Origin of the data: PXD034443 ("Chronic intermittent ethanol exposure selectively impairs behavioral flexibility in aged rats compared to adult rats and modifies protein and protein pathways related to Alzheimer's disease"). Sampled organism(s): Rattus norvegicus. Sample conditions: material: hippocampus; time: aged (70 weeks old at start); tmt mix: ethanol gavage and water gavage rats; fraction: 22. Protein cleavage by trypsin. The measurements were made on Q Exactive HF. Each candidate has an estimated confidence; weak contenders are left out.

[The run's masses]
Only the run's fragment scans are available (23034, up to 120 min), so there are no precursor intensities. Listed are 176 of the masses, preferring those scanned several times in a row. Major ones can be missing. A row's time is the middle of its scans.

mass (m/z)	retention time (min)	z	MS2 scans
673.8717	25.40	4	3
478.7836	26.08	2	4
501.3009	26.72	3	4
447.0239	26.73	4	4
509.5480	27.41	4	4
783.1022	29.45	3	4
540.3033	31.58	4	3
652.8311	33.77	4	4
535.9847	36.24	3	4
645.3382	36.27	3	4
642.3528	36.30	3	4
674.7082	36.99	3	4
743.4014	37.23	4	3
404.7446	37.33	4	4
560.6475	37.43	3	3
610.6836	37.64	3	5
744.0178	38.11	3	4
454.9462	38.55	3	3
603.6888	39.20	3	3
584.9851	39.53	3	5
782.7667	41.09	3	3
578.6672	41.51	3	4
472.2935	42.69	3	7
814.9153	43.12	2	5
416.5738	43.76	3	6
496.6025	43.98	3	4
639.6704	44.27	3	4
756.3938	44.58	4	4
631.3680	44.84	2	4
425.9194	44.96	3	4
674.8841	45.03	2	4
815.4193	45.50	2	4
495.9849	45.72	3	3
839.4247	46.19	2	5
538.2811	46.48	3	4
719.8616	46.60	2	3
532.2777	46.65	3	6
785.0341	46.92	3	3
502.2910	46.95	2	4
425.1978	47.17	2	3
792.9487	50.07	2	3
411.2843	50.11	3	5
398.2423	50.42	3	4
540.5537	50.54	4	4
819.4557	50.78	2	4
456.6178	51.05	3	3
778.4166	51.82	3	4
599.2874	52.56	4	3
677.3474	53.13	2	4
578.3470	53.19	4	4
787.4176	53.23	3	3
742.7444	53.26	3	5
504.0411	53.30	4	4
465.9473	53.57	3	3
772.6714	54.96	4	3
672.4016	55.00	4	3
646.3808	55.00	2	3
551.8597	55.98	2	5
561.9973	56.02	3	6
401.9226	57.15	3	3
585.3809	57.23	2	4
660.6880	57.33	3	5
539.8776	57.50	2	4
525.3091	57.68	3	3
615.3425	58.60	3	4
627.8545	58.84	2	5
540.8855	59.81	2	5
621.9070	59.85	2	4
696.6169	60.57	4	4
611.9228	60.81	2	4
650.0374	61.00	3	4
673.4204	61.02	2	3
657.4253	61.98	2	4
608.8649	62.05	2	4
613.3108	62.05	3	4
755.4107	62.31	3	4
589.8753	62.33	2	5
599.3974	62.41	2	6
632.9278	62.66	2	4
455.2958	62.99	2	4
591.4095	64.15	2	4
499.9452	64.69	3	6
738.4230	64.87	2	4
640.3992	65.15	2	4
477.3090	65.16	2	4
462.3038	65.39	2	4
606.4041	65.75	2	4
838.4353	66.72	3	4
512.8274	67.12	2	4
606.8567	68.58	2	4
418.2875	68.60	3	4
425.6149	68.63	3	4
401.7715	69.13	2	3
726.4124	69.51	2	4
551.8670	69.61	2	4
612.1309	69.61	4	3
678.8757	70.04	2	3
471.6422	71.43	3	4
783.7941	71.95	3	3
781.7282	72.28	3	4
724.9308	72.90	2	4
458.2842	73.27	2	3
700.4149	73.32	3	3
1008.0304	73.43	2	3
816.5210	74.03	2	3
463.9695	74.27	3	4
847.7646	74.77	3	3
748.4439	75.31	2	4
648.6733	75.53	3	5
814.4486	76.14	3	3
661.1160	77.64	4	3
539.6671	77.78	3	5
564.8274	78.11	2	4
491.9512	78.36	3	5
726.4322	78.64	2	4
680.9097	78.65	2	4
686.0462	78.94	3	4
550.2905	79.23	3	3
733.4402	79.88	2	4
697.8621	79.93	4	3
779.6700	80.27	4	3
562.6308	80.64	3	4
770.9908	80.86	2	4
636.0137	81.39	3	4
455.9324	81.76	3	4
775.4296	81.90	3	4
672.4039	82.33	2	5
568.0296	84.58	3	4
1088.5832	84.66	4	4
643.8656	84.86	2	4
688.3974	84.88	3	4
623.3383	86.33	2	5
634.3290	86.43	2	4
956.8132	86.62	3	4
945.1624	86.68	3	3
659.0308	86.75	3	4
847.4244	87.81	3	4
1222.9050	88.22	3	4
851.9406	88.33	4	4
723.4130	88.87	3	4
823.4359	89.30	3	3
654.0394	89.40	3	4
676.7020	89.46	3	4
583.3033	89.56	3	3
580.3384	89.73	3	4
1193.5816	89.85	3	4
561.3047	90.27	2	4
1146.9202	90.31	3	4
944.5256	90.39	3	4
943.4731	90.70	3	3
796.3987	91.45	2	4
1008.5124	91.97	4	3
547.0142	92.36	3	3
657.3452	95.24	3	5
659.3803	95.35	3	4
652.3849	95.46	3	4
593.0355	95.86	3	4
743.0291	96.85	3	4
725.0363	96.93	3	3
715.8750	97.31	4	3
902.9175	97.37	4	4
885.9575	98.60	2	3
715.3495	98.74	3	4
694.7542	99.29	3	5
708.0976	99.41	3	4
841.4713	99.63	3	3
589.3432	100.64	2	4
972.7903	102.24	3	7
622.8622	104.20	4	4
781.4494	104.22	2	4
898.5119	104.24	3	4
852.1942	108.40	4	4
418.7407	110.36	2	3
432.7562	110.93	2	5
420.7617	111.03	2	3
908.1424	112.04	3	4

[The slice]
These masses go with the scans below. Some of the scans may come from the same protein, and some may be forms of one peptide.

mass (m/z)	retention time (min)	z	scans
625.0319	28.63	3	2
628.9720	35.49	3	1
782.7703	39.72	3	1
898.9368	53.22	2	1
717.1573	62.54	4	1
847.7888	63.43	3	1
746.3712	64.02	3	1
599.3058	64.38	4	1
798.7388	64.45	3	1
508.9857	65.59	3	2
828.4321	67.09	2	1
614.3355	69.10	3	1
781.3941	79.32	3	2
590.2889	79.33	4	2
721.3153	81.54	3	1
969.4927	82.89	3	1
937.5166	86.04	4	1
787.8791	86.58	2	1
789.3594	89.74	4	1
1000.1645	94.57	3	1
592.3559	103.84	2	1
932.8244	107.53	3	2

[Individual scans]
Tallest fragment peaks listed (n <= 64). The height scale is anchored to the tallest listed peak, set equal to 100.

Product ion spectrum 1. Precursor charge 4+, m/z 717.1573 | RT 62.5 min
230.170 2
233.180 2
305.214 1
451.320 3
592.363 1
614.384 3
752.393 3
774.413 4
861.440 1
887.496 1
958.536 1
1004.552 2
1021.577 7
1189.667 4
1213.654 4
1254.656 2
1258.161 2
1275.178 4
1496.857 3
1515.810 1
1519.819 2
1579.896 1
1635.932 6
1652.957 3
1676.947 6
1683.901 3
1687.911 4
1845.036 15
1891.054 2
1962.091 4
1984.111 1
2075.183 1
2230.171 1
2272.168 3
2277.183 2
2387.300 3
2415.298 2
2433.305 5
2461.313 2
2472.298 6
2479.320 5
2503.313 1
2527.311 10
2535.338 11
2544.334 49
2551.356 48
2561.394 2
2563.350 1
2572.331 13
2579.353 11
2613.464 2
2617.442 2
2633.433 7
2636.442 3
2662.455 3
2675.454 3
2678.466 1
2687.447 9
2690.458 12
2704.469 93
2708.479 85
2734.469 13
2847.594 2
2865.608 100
Peptide: (tmtpro)-SLSC(cam)LRPAPPLRPSAALC(cam)YK(tmtpro), probable
From: Rho guanine nucleotide exchange factor 7 (Arhgef7, O55043)
Interpreted peaks:
* 451.32 = y1
* 614.38 = y2
* 774.41 = y3
* 887.50 = y4
* 958.54 = y5
* 1213.65 = y8
* 1579.90 = y11
* 1676.95 = y12
* 1845.04 = y14
* 592.36 = b3
* 752.39 = b4
* 1021.58 = b6
* 1189.67 = b8
* 1496.86 = b11
* 1652.96 = b12
* 2415.30 = b19
* 1984.11 = y15-17
* 1004.55 = b6-17
* 1635.93 = b12-17
* 1891.05 = b15-17
* 1962.09 = b16-17
* 2075.18 = b17-17
* 2387.30 = a19
* 2865.61 = precursor
* 305.21 = tag ion

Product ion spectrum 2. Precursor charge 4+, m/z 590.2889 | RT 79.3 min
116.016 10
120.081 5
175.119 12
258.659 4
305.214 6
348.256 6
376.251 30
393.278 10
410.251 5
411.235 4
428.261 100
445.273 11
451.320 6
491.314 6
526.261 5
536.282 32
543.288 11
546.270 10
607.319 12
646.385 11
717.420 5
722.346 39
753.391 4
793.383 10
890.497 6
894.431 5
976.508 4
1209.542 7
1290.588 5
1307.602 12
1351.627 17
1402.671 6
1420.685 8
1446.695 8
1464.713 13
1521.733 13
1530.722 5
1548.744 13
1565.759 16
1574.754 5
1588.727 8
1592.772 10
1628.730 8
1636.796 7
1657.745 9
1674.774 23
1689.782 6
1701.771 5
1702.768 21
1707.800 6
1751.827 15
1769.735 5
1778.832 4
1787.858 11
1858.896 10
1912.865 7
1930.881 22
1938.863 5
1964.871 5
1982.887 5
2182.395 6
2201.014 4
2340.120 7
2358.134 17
Peptide: unidentified

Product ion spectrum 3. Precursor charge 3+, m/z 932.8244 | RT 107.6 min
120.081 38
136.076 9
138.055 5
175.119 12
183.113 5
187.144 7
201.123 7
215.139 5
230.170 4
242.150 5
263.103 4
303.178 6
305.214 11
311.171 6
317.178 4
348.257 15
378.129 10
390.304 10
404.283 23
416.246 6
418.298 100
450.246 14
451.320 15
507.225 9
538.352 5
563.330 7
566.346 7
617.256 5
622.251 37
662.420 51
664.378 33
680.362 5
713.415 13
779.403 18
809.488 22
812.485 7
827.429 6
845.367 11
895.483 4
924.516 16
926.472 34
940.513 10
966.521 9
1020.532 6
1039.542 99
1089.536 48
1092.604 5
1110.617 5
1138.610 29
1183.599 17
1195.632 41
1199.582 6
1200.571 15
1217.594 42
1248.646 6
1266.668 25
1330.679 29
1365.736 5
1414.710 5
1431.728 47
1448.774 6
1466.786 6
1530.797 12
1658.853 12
Peptide: (tmtpro)-IPFFDDVGAVTLQYFDTLFQR, confident
From: SCY1-like protein 2 (Scyl2, A0A0G2JVC2)
Interpreted peaks:
* 175.12 = y1
* 303.18 = y2
* 450.25 = y3
* 563.33 = y4
* 664.38 = y5
* 779.40 = y6
* 926.47 = y7
* 1089.54 = y8
* 1217.59 = y9
* 1330.68 = y10
* 1431.73 = y11
* 1530.80 = y12
* 1658.85 = y14
* 418.30 = b1
* 662.42 = b3
* 809.49 = b4
* 924.52 = b5
* 1039.54 = b6
* 1138.61 = b7
* 1195.63 = b8
* 1266.67 = b9
* 1365.74 = b10
* 1466.79 = b11
* 1199.58 = y9-18
* 1200.57 = y9-17
* 1414.71 = y11-17
* 1448.77 = b11-18
* 390.30 = a1
* 1110.62 = a7
* 183.11 = internal-VT-18
* 187.14 = internal-TL-28
* 201.12 = internal-VT
* 215.14 = internal-TL
* 242.15 = internal-LQ
* 263.10 = internal-FD
* 378.13 = internal-FDD
* 507.23 = internal-PFFD
* 622.25 = internal-PFFDD
* 120.08 = F immonium
* 136.08 = Y immonium
* 305.21 = tag ion

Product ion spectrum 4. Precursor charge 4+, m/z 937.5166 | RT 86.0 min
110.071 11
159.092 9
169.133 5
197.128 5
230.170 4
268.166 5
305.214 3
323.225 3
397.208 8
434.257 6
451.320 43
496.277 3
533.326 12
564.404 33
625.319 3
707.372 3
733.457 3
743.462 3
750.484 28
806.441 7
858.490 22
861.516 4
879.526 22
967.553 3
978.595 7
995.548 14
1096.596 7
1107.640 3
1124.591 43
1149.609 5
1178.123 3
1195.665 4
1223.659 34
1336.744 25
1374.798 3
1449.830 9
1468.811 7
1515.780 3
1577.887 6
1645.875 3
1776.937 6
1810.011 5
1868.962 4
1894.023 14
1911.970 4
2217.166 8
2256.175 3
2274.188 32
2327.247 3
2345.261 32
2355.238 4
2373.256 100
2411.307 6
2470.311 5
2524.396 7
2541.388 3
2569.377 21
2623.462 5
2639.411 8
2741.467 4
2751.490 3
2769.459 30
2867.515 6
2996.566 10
Peptide: (tmtpro)-EVPLDHEVLLQC(cam)RPPEGVPVAEVEWLK(tmtpro), confident
From: Netrin receptor UNC5B (Unc5b, O08722)
Interpreted peaks:
* 451.32 = y1
* 564.40 = y2
* 750.48 = y3
* 879.53 = y4
* 978.60 = y5
* 1107.64 = y6
* 1374.80 = y9
* 1149.61 = y17^2
* 2411.31 = y18
* 2524.40 = y19
* 2623.46 = y20
* 434.26 = b1
* 533.33 = b2
* 743.46 = b4
* 858.49 = b5
* 995.55 = b6
* 1124.59 = b7
* 1223.66 = b8
* 1336.74 = b9
* 1449.83 = b10
* 1577.89 = b11
* 1894.02 = b13
* 2217.17 = b16
* 2274.19 = b17
* 2373.26 = b18
* 2470.31 = b19
* 2569.38 = b20
* 2769.46 = b22
* 733.46 = y3-17
* 861.52 = y4-18
* 2256.18 = b17-18
* 2355.24 = b18-18
* 1178.12 = b18-18^2
* 967.55 = a6
* 1096.60 = a7
* 1195.67 = a8
* 2345.26 = a18
* 2541.39 = a20
* 2741.47 = a22
* 169.13 = internal-VP-28
* 197.13 = internal-VP
* 268.17 = internal-PVA
* 397.21 = internal-PVAE
* 496.28 = internal-PVAEV
* 625.32 = internal-PVAEVE
* 110.07 = H immonium
* 159.09 = W immonium
* 305.21 = tag ion

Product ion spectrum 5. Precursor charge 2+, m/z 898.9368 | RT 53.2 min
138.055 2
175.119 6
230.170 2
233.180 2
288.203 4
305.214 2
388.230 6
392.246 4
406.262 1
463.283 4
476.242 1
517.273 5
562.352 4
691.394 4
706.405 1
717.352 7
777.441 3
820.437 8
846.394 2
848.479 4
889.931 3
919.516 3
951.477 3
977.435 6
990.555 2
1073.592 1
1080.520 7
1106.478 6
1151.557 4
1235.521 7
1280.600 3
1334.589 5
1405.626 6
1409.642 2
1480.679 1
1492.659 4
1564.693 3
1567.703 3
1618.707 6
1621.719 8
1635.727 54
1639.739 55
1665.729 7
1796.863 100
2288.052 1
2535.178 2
Peptide: (tmtpro)-SAVEEMEAEEAAAR, confident
From: Dickkopf WNT signaling pathway inhibitor 3 (Dkk3, A0ABK0L6Y5)
Interpreted peaks:
* 175.12 = y1
* 388.23 = y4
* 517.27 = y5
* 717.35 = y7
* 846.39 = y8
* 977.44 = y9
* 1106.48 = y10
* 1235.52 = y11
* 1334.59 = y12
* 1405.63 = y13
* 392.25 = b1
* 463.28 = b2
* 562.35 = b3
* 691.39 = b4
* 820.44 = b5
* 951.48 = b6
* 1080.52 = b7
* 1151.56 = b8
* 1280.60 = b9
* 1409.64 = b10
* 1480.68 = b11
* 889.93 = precursor-18^2
* 1796.86 = precursor
* 305.21 = tag ion

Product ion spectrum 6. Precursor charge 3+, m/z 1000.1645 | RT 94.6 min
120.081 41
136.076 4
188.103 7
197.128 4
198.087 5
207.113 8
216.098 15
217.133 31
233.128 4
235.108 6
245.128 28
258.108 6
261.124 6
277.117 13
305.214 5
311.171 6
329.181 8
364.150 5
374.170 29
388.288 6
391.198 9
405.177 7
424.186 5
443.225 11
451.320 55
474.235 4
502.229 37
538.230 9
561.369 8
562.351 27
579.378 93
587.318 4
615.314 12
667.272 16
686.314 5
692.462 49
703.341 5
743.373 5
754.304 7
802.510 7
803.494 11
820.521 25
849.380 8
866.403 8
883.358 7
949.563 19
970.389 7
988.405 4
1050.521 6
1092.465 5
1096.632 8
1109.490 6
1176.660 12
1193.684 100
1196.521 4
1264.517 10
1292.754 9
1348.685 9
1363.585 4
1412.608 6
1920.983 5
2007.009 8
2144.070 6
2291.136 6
Peptide: NTLNPYYNESFSFEVPFEQIQK(tmtpro), confident
From: Synaptotagmin-1 (Syt1, P21707)
Interpreted peaks:
* 451.32 = y1
* 579.38 = y2
* 692.46 = y3
* 820.52 = y4
* 949.56 = y5
* 1096.63 = y6
* 1193.68 = y7
* 1292.75 = y8
* 216.10 = b2
* 329.18 = b3
* 443.23 = b4
* 703.34 = b6
* 866.40 = b7
* 1109.49 = b9
* 1196.52 = b10
* 561.37 = y2-18
* 562.35 = y2-17
* 802.51 = y4-18
* 803.49 = y4-17
* 1176.66 = y7-17
* 198.09 = b2-18
* 311.17 = b3-18
* 686.31 = b6-17
* 849.38 = b7-17
* 1092.47 = b9-17
* 1412.61 = b12-18
* 188.10 = a2
* 197.13 = internal-VP
* 207.11 = internal-SF-28
* 217.13 = internal-PF-28
* 233.13 = internal-PY-28
* 235.11 = internal-SF
* 245.13 = internal-PF
* 258.11 = internal-EQ
* 261.12 = internal-PY
* 277.12 = internal-FE
* 364.15 = internal-ESF
* 374.17 = internal-PFE
* 405.18 = internal-FEQ
* 424.19 = internal-PYY
* 502.23 = internal-PFEQ
* 538.23 = internal-NPYY
* 615.31 = internal-PFEQI
* 667.27 = internal-PYYNE
* 743.37 = internal-PFEQIQ
* 754.30 = internal-PYYNES
* 120.08 = F immonium
* 136.08 = Y immonium
* 305.21 = tag ion

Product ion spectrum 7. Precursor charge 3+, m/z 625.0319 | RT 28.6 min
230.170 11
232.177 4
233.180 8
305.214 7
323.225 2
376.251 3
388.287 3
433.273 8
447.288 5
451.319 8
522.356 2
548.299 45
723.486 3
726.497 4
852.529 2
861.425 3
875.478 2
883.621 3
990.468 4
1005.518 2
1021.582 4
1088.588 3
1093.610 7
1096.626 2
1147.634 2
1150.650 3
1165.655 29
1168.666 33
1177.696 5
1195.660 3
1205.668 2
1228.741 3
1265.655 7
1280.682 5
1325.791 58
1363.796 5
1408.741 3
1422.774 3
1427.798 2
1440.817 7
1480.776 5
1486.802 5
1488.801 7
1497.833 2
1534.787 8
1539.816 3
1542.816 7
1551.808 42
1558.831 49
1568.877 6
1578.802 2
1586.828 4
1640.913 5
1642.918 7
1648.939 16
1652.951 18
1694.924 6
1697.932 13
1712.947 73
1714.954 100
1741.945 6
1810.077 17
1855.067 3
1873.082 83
Peptide: (tmtpro)-QDPSEEK(tmtpro)K(tmtpro), confident
From: Calsyntenin-1 (Clstn1, Q6Q0N0)
Interpreted peaks:
* 451.32 = y1
* 883.62 = y2
* 1228.74 = y5
* 1325.79 = y6
* 1440.82 = y7
* 433.27 = b1
* 548.30 = b2
* 861.43 = b5
* 990.47 = b6
* 1422.77 = b7
* 1873.08 = precursor
* 305.21 = tag ion

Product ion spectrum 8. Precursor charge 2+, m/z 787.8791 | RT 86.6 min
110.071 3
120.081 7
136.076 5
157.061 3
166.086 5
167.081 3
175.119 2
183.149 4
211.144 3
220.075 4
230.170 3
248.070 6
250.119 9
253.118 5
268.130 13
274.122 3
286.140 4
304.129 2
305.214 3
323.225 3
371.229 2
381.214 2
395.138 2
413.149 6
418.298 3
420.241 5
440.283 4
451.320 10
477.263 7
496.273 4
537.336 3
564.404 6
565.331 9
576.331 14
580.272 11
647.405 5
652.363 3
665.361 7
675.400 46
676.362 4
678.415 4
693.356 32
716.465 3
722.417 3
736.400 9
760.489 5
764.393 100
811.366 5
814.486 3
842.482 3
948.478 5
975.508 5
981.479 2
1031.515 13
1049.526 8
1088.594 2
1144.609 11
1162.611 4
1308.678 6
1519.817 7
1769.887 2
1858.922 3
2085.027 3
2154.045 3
Peptide: (tmtpro)-DC(cam)LAPSTLC(cam)SF, confident
From: calcium/calmodulin-dependent protein kinase (Camk1d, A6JLY7)
Interpreted peaks:
* 166.09 = y1
* 253.12 = y2
* 413.15 = y3
* 811.37 = y7
* 420.24 = b1
* 580.27 = b2
* 693.36 = b3
* 764.39 = b4
* 948.48 = b6
* 1049.53 = b7
* 1162.61 = b8
* 395.14 = y3-18
* 1031.52 = b7-18
* 1144.61 = b8-18
* 665.36 = a3
* 736.40 = a4
* 220.08 = internal-C(cam)S-28
* 248.07 = internal-C(cam)S
* 268.13 = internal-PST-18
* 274.12 = internal-C(cam)L
* 286.14 = internal-PST
* 120.08 = F immonium
* 305.21 = tag ion

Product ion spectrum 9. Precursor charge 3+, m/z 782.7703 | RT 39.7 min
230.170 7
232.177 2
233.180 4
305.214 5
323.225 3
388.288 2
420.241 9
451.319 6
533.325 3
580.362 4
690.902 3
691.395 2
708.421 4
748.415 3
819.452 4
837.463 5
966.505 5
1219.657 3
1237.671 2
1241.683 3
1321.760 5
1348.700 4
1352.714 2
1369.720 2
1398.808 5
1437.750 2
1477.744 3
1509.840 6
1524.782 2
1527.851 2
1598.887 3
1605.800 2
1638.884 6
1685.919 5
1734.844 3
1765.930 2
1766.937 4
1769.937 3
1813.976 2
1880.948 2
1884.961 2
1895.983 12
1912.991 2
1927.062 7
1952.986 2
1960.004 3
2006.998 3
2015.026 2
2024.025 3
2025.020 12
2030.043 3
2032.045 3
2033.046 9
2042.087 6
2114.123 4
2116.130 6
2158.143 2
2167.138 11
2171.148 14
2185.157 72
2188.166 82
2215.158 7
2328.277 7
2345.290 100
Peptide: (tmtpro)-DLQSAEK(tmtpro)EEQEK(tmtpro), confident
From: Synaptotagmin-1 (Syt1, P21707)
Interpreted peaks:
* 451.32 = y1
* 580.36 = y2
* 708.42 = y3
* 837.46 = y4
* 966.51 = y5
* 1398.81 = y6
* 1527.85 = y7
* 1598.89 = y8
* 1685.92 = y9
* 1813.98 = y10
* 1927.06 = y11
* 420.24 = b1
* 533.33 = b2
* 748.42 = b4
* 819.45 = b5
* 690.90 = b7^2
* 1509.84 = b8
* 1638.88 = b9
* 1766.94 = b10
* 1895.98 = b11
* 691.40 = y3-17
* 305.21 = tag ion

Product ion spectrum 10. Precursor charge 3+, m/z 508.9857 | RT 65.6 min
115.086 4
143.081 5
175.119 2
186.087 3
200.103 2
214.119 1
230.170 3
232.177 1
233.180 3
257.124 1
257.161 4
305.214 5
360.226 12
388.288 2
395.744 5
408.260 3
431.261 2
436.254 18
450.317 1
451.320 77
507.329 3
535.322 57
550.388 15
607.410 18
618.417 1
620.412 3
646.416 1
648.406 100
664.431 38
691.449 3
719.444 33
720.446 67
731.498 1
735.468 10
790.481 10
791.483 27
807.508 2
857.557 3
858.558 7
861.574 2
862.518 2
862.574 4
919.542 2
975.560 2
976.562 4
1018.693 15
Peptide: (tmtpro)-MVLAAAGGVK(tmtpro), confident
From: Cytochrome b-c1 complex subunit 1, mitochondrial (Uqcrc1, Q68FY0)
Interpreted peaks:
* 451.32 = y1
* 550.39 = y2
* 607.41 = y3
* 664.43 = y4
* 735.47 = y5
* 436.25 = b1
* 535.32 = b2
* 648.41 = b3
* 719.44 = b4
* 790.48 = b5
* 975.56 = b8
* 646.42 = y4-18
* 408.26 = a1
* 507.33 = a2
* 620.41 = a3
* 691.45 = a4
* 115.09 = internal-AA-28
* 143.08 = internal-AA
* 186.09 = internal-AGG
* 200.10 = internal-AAG
* 214.12 = internal-AAA
* 257.12 = internal-AAGG
* 305.21 = tag ion

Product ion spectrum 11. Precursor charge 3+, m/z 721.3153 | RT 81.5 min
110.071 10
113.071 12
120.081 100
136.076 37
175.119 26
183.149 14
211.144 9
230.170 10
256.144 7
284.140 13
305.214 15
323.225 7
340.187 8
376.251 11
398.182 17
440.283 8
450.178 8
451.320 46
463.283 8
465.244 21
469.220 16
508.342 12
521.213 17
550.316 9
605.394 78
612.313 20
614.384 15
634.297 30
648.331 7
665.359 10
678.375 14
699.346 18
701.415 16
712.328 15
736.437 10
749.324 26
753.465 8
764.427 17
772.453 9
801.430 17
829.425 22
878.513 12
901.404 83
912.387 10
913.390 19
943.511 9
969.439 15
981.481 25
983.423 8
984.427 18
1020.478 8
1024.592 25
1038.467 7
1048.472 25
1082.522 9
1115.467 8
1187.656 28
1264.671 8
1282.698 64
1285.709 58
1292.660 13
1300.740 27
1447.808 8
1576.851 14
Peptide: (tmtpro)-C(cam)FSSDFMAYDIAC(cam)DR, confident
From: Attractin (Atrn, Q99J86)
Interpreted peaks:
* 175.12 = y1
* 450.18 = y3
* 521.21 = y4
* 634.30 = y5
* 749.32 = y6
* 912.39 = y7
* 983.42 = y8
* 465.24 = b1
* 612.31 = b2
* 699.35 = b3
* 901.40 = b5
* 1048.47 = b6
* 1020.48 = a6
* 120.08 = F immonium
* 136.08 = Y immonium
* 305.21 = tag ion

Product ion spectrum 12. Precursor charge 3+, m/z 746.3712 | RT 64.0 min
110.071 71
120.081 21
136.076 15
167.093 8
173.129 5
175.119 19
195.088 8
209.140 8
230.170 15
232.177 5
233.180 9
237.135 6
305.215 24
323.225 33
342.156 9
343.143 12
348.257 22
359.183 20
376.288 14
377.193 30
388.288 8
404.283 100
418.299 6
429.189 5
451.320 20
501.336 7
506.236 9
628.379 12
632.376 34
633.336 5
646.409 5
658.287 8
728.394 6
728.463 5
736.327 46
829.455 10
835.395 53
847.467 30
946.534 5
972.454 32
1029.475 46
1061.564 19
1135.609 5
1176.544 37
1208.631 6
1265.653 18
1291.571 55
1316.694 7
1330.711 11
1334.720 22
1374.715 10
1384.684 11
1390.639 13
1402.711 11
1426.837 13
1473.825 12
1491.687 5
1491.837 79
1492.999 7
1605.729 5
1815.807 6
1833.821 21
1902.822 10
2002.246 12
Peptide: (tmtpro)-VPMNTVDFGHVTEEW(ox)R, probable
From: Synaptotagmin-1 (Syt1, P21707)
Interpreted peaks:
* 175.12 = y1
* 377.19 = y2
* 506.24 = y3
* 736.33 = y5
* 835.40 = y6
* 972.45 = y7
* 1029.48 = y8
* 1176.54 = y9
* 1291.57 = y10
* 1390.64 = y11
* 1491.69 = y12
* 1605.73 = y13
* 1833.82 = y15
* 404.28 = b1
* 501.34 = b2
* 632.38 = b3
* 847.47 = b5
* 946.53 = b6
* 1061.56 = b7
* 1208.63 = b8
* 1265.65 = b9
* 1402.71 = b10
* 359.18 = y2-18
* 1815.81 = y15-18
* 829.46 = b5-18
* 376.29 = a1
* 1374.72 = a10
* 167.09 = internal-GH-28
* 195.09 = internal-GH
* 209.14 = internal-HV-28
* 237.14 = internal-HV
* 342.16 = internal-FGH
* 343.14 = internal-PMN
* 658.29 = internal-PMNTVD
* 110.07 = H immonium
* 120.08 = F immonium
* 305.22 = tag ion

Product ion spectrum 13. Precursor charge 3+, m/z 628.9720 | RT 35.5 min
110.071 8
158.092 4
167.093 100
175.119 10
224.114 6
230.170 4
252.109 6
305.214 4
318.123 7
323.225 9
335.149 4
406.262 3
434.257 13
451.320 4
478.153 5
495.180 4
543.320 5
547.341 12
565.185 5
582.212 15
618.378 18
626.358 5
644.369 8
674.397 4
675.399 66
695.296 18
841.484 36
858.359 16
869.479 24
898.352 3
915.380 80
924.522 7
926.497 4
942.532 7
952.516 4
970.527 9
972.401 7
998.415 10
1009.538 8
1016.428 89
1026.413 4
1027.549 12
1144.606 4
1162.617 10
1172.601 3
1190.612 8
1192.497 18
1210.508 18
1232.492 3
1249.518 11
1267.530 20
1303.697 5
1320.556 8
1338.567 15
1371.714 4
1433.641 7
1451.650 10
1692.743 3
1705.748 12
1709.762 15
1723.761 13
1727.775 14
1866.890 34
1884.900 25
Peptide: (tmtpro)-ELAGH(cam)TGYLSC(cam)C(cam)R, probable
From: Guanine nucleotide-binding protein G(I)/G(S)/G(T) subunit beta-1 (Gnb1, P54311)
Interpreted peaks:
* 175.12 = y1
* 335.15 = y2
* 495.18 = y3
* 582.21 = y4
* 695.30 = y5
* 858.36 = y6
* 915.38 = y7
* 1016.43 = y8
* 1210.51 = y9
* 1267.53 = y10
* 1338.57 = y11
* 1451.65 = y12
* 434.26 = b1
* 547.34 = b2
* 618.38 = b3
* 675.40 = b4
* 869.48 = b5
* 970.53 = b6
* 1027.55 = b7
* 1190.61 = b8
* 1303.70 = b9
* 158.09 = y1-17
* 318.12 = y2-17
* 478.15 = y3-17
* 565.19 = y4-17
* 898.35 = y7-17
* 998.42 = y8-18
* 1192.50 = y9-18
* 1249.52 = y10-18
* 1320.56 = y11-18
* 1433.64 = y12-18
* 952.52 = b6-18
* 1009.54 = b7-18
* 1172.60 = b8-18
* 406.26 = a1
* 841.48 = a5
* 942.53 = a6
* 1162.62 = a8
* 1884.90 = precursor
* 224.11 = internal-GH(cam)-28
* 252.11 = internal-GH(cam)
* 110.07 = H immonium
* 305.21 = tag ion

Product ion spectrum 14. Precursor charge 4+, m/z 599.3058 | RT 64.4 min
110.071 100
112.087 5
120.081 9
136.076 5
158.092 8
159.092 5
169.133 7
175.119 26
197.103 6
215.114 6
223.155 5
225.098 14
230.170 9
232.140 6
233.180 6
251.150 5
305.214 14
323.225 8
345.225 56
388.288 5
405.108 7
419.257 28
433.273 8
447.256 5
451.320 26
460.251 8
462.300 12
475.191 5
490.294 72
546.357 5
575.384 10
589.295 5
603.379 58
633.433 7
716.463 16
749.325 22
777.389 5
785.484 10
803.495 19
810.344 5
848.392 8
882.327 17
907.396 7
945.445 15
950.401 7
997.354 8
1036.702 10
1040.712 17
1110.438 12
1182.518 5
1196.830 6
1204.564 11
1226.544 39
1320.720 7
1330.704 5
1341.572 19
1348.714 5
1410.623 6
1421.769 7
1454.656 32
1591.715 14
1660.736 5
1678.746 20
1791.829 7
Peptide: (tmtpro)-NALISHLDGTTPVC(cam)EDIGR plus a sodium ion in place of a proton (+21.982 Da), site not determined, probable
From: Cytochrome b-c1 complex subunit 1, mitochondrial (Uqcrc1, Q68FY0)
Interpreted peaks:
* 175.12 = y1
* 232.14 = y2
* 345.23 = y3
* 460.25 = y4
* 589.30 = y5
* 749.33 = y6
* 848.39 = y7
* 945.45 = y8
* 1204.56 = y11
* 1341.57 = y12
* 1454.66 = y13
* 1591.72 = y14
* 1678.75 = y15
* 1791.83 = y16
* 419.26 = b1
* 490.29 = b2
* 603.38 = b3
* 716.46 = b4
* 803.50 = b5
* 1348.71 = b10
* 158.09 = y1-17
* 215.11 = y2-17
* 1660.74 = y15-18
* 785.48 = b5-18
* 1330.70 = b10-18
* 462.30 = a2
* 575.38 = a3
* 1320.72 = a10
* 197.10 = internal-SH-28
* 223.16 = internal-HL-28
* 225.10 = internal-SH
* 251.15 = internal-HL
* 405.11 = internal-C(cam)ED
* 475.19 = internal-SHLD(na)
* 110.07 = H immonium
* 112.09 = R-17 immonium
* 305.21 = tag ion

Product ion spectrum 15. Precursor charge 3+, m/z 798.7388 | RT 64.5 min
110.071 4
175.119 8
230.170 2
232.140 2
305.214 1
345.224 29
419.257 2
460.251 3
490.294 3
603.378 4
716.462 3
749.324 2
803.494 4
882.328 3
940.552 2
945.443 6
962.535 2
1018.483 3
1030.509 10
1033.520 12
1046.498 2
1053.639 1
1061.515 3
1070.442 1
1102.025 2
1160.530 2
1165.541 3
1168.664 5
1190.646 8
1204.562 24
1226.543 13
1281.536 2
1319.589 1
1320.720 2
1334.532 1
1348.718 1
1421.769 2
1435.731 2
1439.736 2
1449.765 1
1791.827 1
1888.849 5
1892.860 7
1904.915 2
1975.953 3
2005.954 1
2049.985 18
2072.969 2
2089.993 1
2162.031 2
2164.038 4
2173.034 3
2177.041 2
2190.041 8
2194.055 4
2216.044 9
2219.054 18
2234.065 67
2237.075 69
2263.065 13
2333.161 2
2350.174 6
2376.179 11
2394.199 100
Same neutral mass as scan 14, at another charge and at about the same time. Shared peaks include that scan's y1, y2, y3, y4, y6, y8, y11 and y16.
Peptide: (tmtpro)-NALISHLDGTTPVC(cam)EDIGR and a sodium ion in place of a proton (+21.982 Da), position not fixed by the fragments, probable
From: Cytochrome b-c1 complex subunit 1, mitochondrial (Uqcrc1, Q68FY0)
Interpreted peaks:
* 175.12 = y1
* 232.14 = y2
* 345.22 = y3
* 460.25 = y4
* 749.32 = y6
* 945.44 = y8
* 1046.50 = y9
* 1204.56 = y11
* 1791.83 = y16
* 1904.92 = y17
* 1975.95 = y18
* 419.26 = b1
* 490.29 = b2
* 603.38 = b3
* 716.46 = b4
* 803.49 = b5
* 940.55 = b6
* 1053.64 = b7
* 1190.65 = b8
* 1348.72 = b10
* 1449.77 = b11
* 2049.99 = b16
* 1102.03 = b18-17^2
* 1320.72 = a10
* 1421.77 = a11
* 2394.20 = precursor
* 110.07 = H immonium
* 305.21 = tag ion

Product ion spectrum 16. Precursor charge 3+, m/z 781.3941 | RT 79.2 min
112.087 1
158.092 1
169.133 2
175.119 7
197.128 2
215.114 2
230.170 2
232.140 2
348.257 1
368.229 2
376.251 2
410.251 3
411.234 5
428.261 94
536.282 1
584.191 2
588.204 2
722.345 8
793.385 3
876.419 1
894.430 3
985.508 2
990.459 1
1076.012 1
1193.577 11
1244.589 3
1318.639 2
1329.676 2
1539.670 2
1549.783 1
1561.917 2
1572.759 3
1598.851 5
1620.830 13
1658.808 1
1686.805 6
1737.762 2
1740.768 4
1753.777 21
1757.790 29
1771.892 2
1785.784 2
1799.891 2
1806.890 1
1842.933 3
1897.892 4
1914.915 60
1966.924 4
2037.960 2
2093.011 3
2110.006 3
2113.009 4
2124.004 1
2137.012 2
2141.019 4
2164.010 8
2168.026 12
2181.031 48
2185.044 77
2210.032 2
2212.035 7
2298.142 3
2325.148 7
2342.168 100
Peptide: unidentified

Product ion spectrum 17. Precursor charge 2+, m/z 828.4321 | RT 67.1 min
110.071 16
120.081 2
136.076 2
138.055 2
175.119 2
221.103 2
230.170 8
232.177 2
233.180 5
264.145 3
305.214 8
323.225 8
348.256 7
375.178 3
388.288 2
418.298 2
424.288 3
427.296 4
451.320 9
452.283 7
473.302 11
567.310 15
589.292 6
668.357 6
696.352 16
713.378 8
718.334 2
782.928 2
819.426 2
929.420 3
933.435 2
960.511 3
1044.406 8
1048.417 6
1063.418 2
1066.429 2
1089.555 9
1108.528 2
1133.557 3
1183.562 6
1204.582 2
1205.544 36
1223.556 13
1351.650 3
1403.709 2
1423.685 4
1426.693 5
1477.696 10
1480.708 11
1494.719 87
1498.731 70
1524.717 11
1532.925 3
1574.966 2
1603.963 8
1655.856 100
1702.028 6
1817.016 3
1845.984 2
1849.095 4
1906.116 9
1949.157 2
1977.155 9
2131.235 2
Peptide: (tmtpro)-FDEC(cam)VLDK(tmtpro) + a sodium ion in place of a proton (+21.982 Da) (site open), probable
From: NADH dehydrogenase [ubiquinone] 1 alpha subcomplex subunit 8 (Ndufa8, F7EXQ7)
Interpreted peaks:
* 451.32 = y1
* 960.51 = y5
* 1089.56 = y6
* 1204.58 = y7
* 452.28 = b1
* 567.31 = b2
* 696.35 = b3
* 1205.54 = b7
* 424.29 = a1
* 668.36 = a3
* 819.43 = precursor-18^2
* 1655.86 = precursor
* 120.08 = F immonium
* 305.21 = tag ion

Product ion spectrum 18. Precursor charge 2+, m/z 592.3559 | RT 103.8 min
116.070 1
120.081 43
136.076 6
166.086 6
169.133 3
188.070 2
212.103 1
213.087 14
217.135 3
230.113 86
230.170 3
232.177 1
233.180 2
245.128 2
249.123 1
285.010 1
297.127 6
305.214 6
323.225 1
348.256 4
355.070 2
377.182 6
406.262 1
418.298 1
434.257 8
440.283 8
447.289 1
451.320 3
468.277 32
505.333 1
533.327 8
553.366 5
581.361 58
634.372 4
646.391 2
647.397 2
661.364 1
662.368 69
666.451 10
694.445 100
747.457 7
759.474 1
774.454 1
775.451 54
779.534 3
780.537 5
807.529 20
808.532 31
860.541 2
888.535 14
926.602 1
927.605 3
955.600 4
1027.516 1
Peptide: (tmtpro)-YLLLFPN, probable
From: Rho guanine nucleotide exchange factor 7 (Arhgef7, O55043)
Interpreted peaks:
* 230.11 = y2
* 377.18 = y3
* 468.28 = b1
* 581.36 = b2
* 694.45 = b3
* 807.53 = b4
* 212.10 = y2-18
* 213.09 = y2-17
* 440.28 = a1
* 553.37 = a2
* 666.45 = a3
* 779.53 = a4
* 217.14 = internal-FP-28
* 245.13 = internal-FP
* 120.08 = F immonium
* 136.08 = Y immonium
* 305.21 = tag ion

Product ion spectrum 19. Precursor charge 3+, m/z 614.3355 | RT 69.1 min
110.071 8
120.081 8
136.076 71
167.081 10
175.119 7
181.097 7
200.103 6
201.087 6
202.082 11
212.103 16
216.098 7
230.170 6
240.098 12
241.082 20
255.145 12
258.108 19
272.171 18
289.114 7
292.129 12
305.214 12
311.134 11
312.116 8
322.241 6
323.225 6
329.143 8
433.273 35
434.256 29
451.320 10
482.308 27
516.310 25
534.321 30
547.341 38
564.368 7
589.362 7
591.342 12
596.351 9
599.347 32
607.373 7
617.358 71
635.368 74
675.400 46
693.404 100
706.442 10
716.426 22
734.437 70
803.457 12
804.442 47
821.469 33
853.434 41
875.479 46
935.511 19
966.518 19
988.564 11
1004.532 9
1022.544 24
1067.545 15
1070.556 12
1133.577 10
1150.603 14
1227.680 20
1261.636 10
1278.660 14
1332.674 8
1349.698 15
Peptide: (tmtpro)-ELQEALC(cam)PNPLPR, confident
From: Huntingtin-associated protein 1 (Hap1, P54256)
Interpreted peaks:
* 175.12 = y1
* 272.17 = y2
* 482.31 = y4
* 596.35 = y5
* 693.40 = y6
* 853.43 = y7
* 966.52 = y8
* 434.26 = b1
* 547.34 = b2
* 675.40 = b3
* 804.44 = b4
* 875.48 = b5
* 988.56 = b6
* 255.15 = y2-17
* 311.13 = internal-QEA-18
* 329.14 = internal-QEA
* 305.21 = tag ion

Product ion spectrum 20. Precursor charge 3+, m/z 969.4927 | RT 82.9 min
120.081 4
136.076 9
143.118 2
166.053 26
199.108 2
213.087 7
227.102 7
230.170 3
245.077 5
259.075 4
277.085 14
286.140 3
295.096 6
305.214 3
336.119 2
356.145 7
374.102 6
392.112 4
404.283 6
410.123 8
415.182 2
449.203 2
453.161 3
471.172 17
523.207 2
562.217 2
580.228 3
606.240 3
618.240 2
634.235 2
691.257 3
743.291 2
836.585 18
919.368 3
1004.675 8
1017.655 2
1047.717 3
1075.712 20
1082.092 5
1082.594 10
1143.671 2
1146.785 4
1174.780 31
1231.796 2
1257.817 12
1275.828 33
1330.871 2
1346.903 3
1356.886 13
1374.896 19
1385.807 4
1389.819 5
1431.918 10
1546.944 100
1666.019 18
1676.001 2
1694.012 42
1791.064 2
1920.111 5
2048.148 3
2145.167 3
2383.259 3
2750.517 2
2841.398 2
Peptide: (tmtpro)-VK(tmtpro)PAAVTVGDFPEEDYGLDEM(ox), confident
From: Tubulin-folding cofactor B (Tbcb, Q1RP74)
Interpreted peaks:
* 166.05 = y1
* 295.10 = y2
* 410.12 = y3
* 523.21 = y4
* 580.23 = y5
* 743.29 = y6
* 404.28 = b1
* 836.59 = b2
* 1004.68 = b4
* 1075.71 = b5
* 1174.78 = b6
* 1275.83 = b7
* 1374.90 = b8
* 1431.92 = b9
* 1546.94 = b10
* 1694.01 = b11
* 1791.06 = b12
* 1920.11 = b13
* 1082.59 = b15^2
* 277.09 = y2-18
* 392.11 = y3-18
* 562.22 = y5-18
* 1257.82 = b7-18
* 1356.89 = b8-18
* 1676.00 = b11-18
* 1047.72 = a5
* 1146.79 = a6
* 1346.90 = a8
* 1666.02 = a11
* 199.11 = internal-PE-28
* 227.10 = internal-PE
* 245.08 = internal-ED
* 286.14 = internal-GLD
* 336.12 = internal-DYG
* 356.15 = internal-PEE
* 415.18 = internal-GLDE
* 449.20 = internal-DYGL
* 471.17 = internal-PEED
* 634.24 = internal-PEEDY
* 691.26 = internal-PEEDYG
* 120.08 = F immonium
* 136.08 = Y immonium
* 305.21 = tag ion

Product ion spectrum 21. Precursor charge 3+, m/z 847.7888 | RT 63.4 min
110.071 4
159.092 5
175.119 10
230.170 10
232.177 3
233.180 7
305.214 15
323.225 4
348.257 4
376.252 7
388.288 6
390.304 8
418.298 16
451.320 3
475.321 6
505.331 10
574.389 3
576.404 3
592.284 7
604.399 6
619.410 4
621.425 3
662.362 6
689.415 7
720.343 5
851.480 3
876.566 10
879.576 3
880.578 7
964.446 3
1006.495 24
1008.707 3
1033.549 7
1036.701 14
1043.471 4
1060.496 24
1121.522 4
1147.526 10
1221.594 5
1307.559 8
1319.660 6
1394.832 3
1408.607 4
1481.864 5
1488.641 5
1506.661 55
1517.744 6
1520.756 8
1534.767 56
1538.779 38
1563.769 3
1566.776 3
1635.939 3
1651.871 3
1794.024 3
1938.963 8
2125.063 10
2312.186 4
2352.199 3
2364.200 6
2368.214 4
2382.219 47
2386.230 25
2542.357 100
Peptide: (tmtpro)-ISVK(tmtpro)PTC(cam)SPGWQGWSSR, confident
From: Calsyntenin-1 (Clstn1, Q6Q0N0)
Interpreted peaks:
* 175.12 = y1
* 592.28 = y5
* 720.34 = y6
* 1060.50 = y9
* 1147.53 = y10
* 1307.56 = y11
* 1408.61 = y12
* 418.30 = b1
* 505.33 = b2
* 604.40 = b3
* 1036.70 = b4
* 1394.83 = b7
* 1481.86 = b8
* 1635.94 = b10
* 1043.47 = y9-17
* 1488.64 = y13-17
* 390.30 = a1
* 576.40 = a3
* 1008.71 = a4
* 619.41 = internal-SVK(tmtpro)
* 159.09 = W immonium
* 305.21 = tag ion

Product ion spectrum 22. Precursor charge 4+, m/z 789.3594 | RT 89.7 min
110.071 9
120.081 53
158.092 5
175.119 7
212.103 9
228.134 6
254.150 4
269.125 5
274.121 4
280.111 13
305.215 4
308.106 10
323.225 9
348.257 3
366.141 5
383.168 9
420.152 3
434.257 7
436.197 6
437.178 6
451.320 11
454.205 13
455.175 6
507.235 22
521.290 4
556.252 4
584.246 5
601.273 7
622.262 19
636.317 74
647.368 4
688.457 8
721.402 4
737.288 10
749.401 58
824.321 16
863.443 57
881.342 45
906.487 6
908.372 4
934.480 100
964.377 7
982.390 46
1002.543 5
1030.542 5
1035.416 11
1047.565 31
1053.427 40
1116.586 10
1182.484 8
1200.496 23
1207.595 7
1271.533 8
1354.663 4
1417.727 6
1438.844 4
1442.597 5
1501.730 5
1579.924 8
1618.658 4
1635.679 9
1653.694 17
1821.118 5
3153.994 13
Peptide: (tmtpro)-ESDINAIC(cam)FFPNGNAFATGSDDATC(cam)R, confident
From: Guanine nucleotide-binding protein G(I)/G(S)/G(T) subunit beta-1 (Gnb1, P54311)
Interpreted peaks:
* 175.12 = y1
* 436.20 = y3
* 507.24 = y4
* 622.26 = y5
* 737.29 = y6
* 824.32 = y7
* 881.34 = y8
* 982.39 = y9
* 1053.43 = y10
* 1200.50 = y11
* 1271.53 = y12
* 1442.60 = y14
* 1653.69 = y16
* 434.26 = b1
* 521.29 = b2
* 636.32 = b3
* 749.40 = b4
* 863.44 = b5
* 934.48 = b6
* 1047.57 = b7
* 1207.60 = b8
* 1354.66 = b9
* 1501.73 = b10
* 158.09 = y1-17
* 964.38 = y9-18
* 1035.42 = y10-18
* 1182.48 = y11-18
* 1635.68 = y16-18
* 1030.54 = b7-17
* 721.40 = a4
* 906.49 = a6
* 212.10 = internal-PN
* 228.13 = internal-IN
* 269.13 = internal-PNG
* 274.12 = internal-IC(cam)
* 280.11 = internal-C(cam)F-28
* 308.11 = internal-C(cam)F
* 383.17 = internal-PNGN
* 454.21 = internal-PNGNA
* 455.18 = internal-C(cam)FF
* 601.27 = internal-PNGNAF
* 120.08 = F immonium
* 305.22 = tag ion

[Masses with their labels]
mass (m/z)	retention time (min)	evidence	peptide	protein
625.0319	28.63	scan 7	(tmtpro)-QDPSEEK(tmtpro)K(tmtpro)	Clstn1
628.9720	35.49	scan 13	(tmtpro)-ELAGH(cam)TGYLSC(cam)C(cam)R	Gnb1
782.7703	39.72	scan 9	(tmtpro)-DLQSAEK(tmtpro)EEQEK(tmtpro)	Syt1
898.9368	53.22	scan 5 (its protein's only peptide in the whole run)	(tmtpro)-SAVEEMEAEEAAAR	Dkk3 (rests on one peptide)
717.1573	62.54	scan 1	(tmtpro)-SLSC(cam)LRPAPPLRPSAALC(cam)YK(tmtpro)	Arhgef7
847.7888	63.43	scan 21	(tmtpro)-ISVK(tmtpro)PTC(cam)SPGWQGWSSR	Clstn1
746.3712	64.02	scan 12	(tmtpro)-VPMNTVDFGHVTEEW(ox)R	Syt1
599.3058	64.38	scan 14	(tmtpro)-NALISHLDGTTPVC(cam)EDIGR plus a sodium ion in place of a proton (+21.982 Da), site not determined	Uqcrc1
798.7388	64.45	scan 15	(tmtpro)-NALISHLDGTTPVC(cam)EDIGR with a sodium ion in place of a proton (+21.982 Da) (unlocalised)	Uqcrc1
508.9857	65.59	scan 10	(tmtpro)-MVLAAAGGVK(tmtpro)	Uqcrc1
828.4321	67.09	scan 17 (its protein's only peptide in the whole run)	(tmtpro)-FDEC(cam)VLDK(tmtpro) + a sodium ion in place of a proton (+21.982 Da) (site open)	Ndufa8 (rests on one peptide)
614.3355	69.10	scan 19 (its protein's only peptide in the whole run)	(tmtpro)-ELQEALC(cam)PNPLPR	Hap1 (rests on one peptide)
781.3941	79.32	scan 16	unknown	-
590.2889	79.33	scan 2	unknown	-
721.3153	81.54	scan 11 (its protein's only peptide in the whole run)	(tmtpro)-C(cam)FSSDFMAYDIAC(cam)DR	Atrn (rests on one peptide)
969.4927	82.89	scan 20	(tmtpro)-VK(tmtpro)PAAVTVGDFPEEDYGLDEM(ox)	Tbcb
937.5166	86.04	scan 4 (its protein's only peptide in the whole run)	(tmtpro)-EVPLDHEVLLQC(cam)RPPEGVPVAEVEWLK(tmtpro)	Unc5b (rests on one peptide)
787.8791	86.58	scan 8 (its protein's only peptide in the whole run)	(tmtpro)-DC(cam)LAPSTLC(cam)SF	Camk1d (rests on one peptide)
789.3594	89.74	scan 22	(tmtpro)-ESDINAIC(cam)FFPNGNAFATGSDDATC(cam)R	Gnb1
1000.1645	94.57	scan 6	NTLNPYYNESFSFEVPFEQIQK(tmtpro)	Syt1
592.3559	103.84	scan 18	(tmtpro)-YLLLFPN	Arhgef7
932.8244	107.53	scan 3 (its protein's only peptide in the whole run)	(tmtpro)-IPFFDDVGAVTLQYFDTLFQR	Scyl2 (rests on one peptide)

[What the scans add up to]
- Scans 1 and 18: 2 peptides of Rho guanine nucleotide exchange factor 7 (Arhgef7, O55043). These scans cover residues 322-328 and 473-492 of its 646 residues.
- Scans 6, 9 and 12: 3 peptides of Synaptotagmin-1 (Syt1, P21707). These scans cover residues 245-272 and 333-354 of its 421 residues.
- Scans 7 and 21: 2 peptides of Calsyntenin-1 (Clstn1, Q6Q0N0). These scans cover residues 245-261 and 423-430 of its 952 residues.
- Scans 10, 14 and 15: 2 peptides of Cytochrome b-c1 complex subunit 1, mitochondrial (Uqcrc1, Q68FY0). These scans cover residues 229-238 and 397-415 of its 480 residues.
- Scans 13 and 22: 2 peptides of Guanine nucleotide-binding protein G(I)/G(S)/G(T) subunit beta-1 (Gnb1, P54311). These scans cover residues 138-150 and 226-251 of its 340 residues.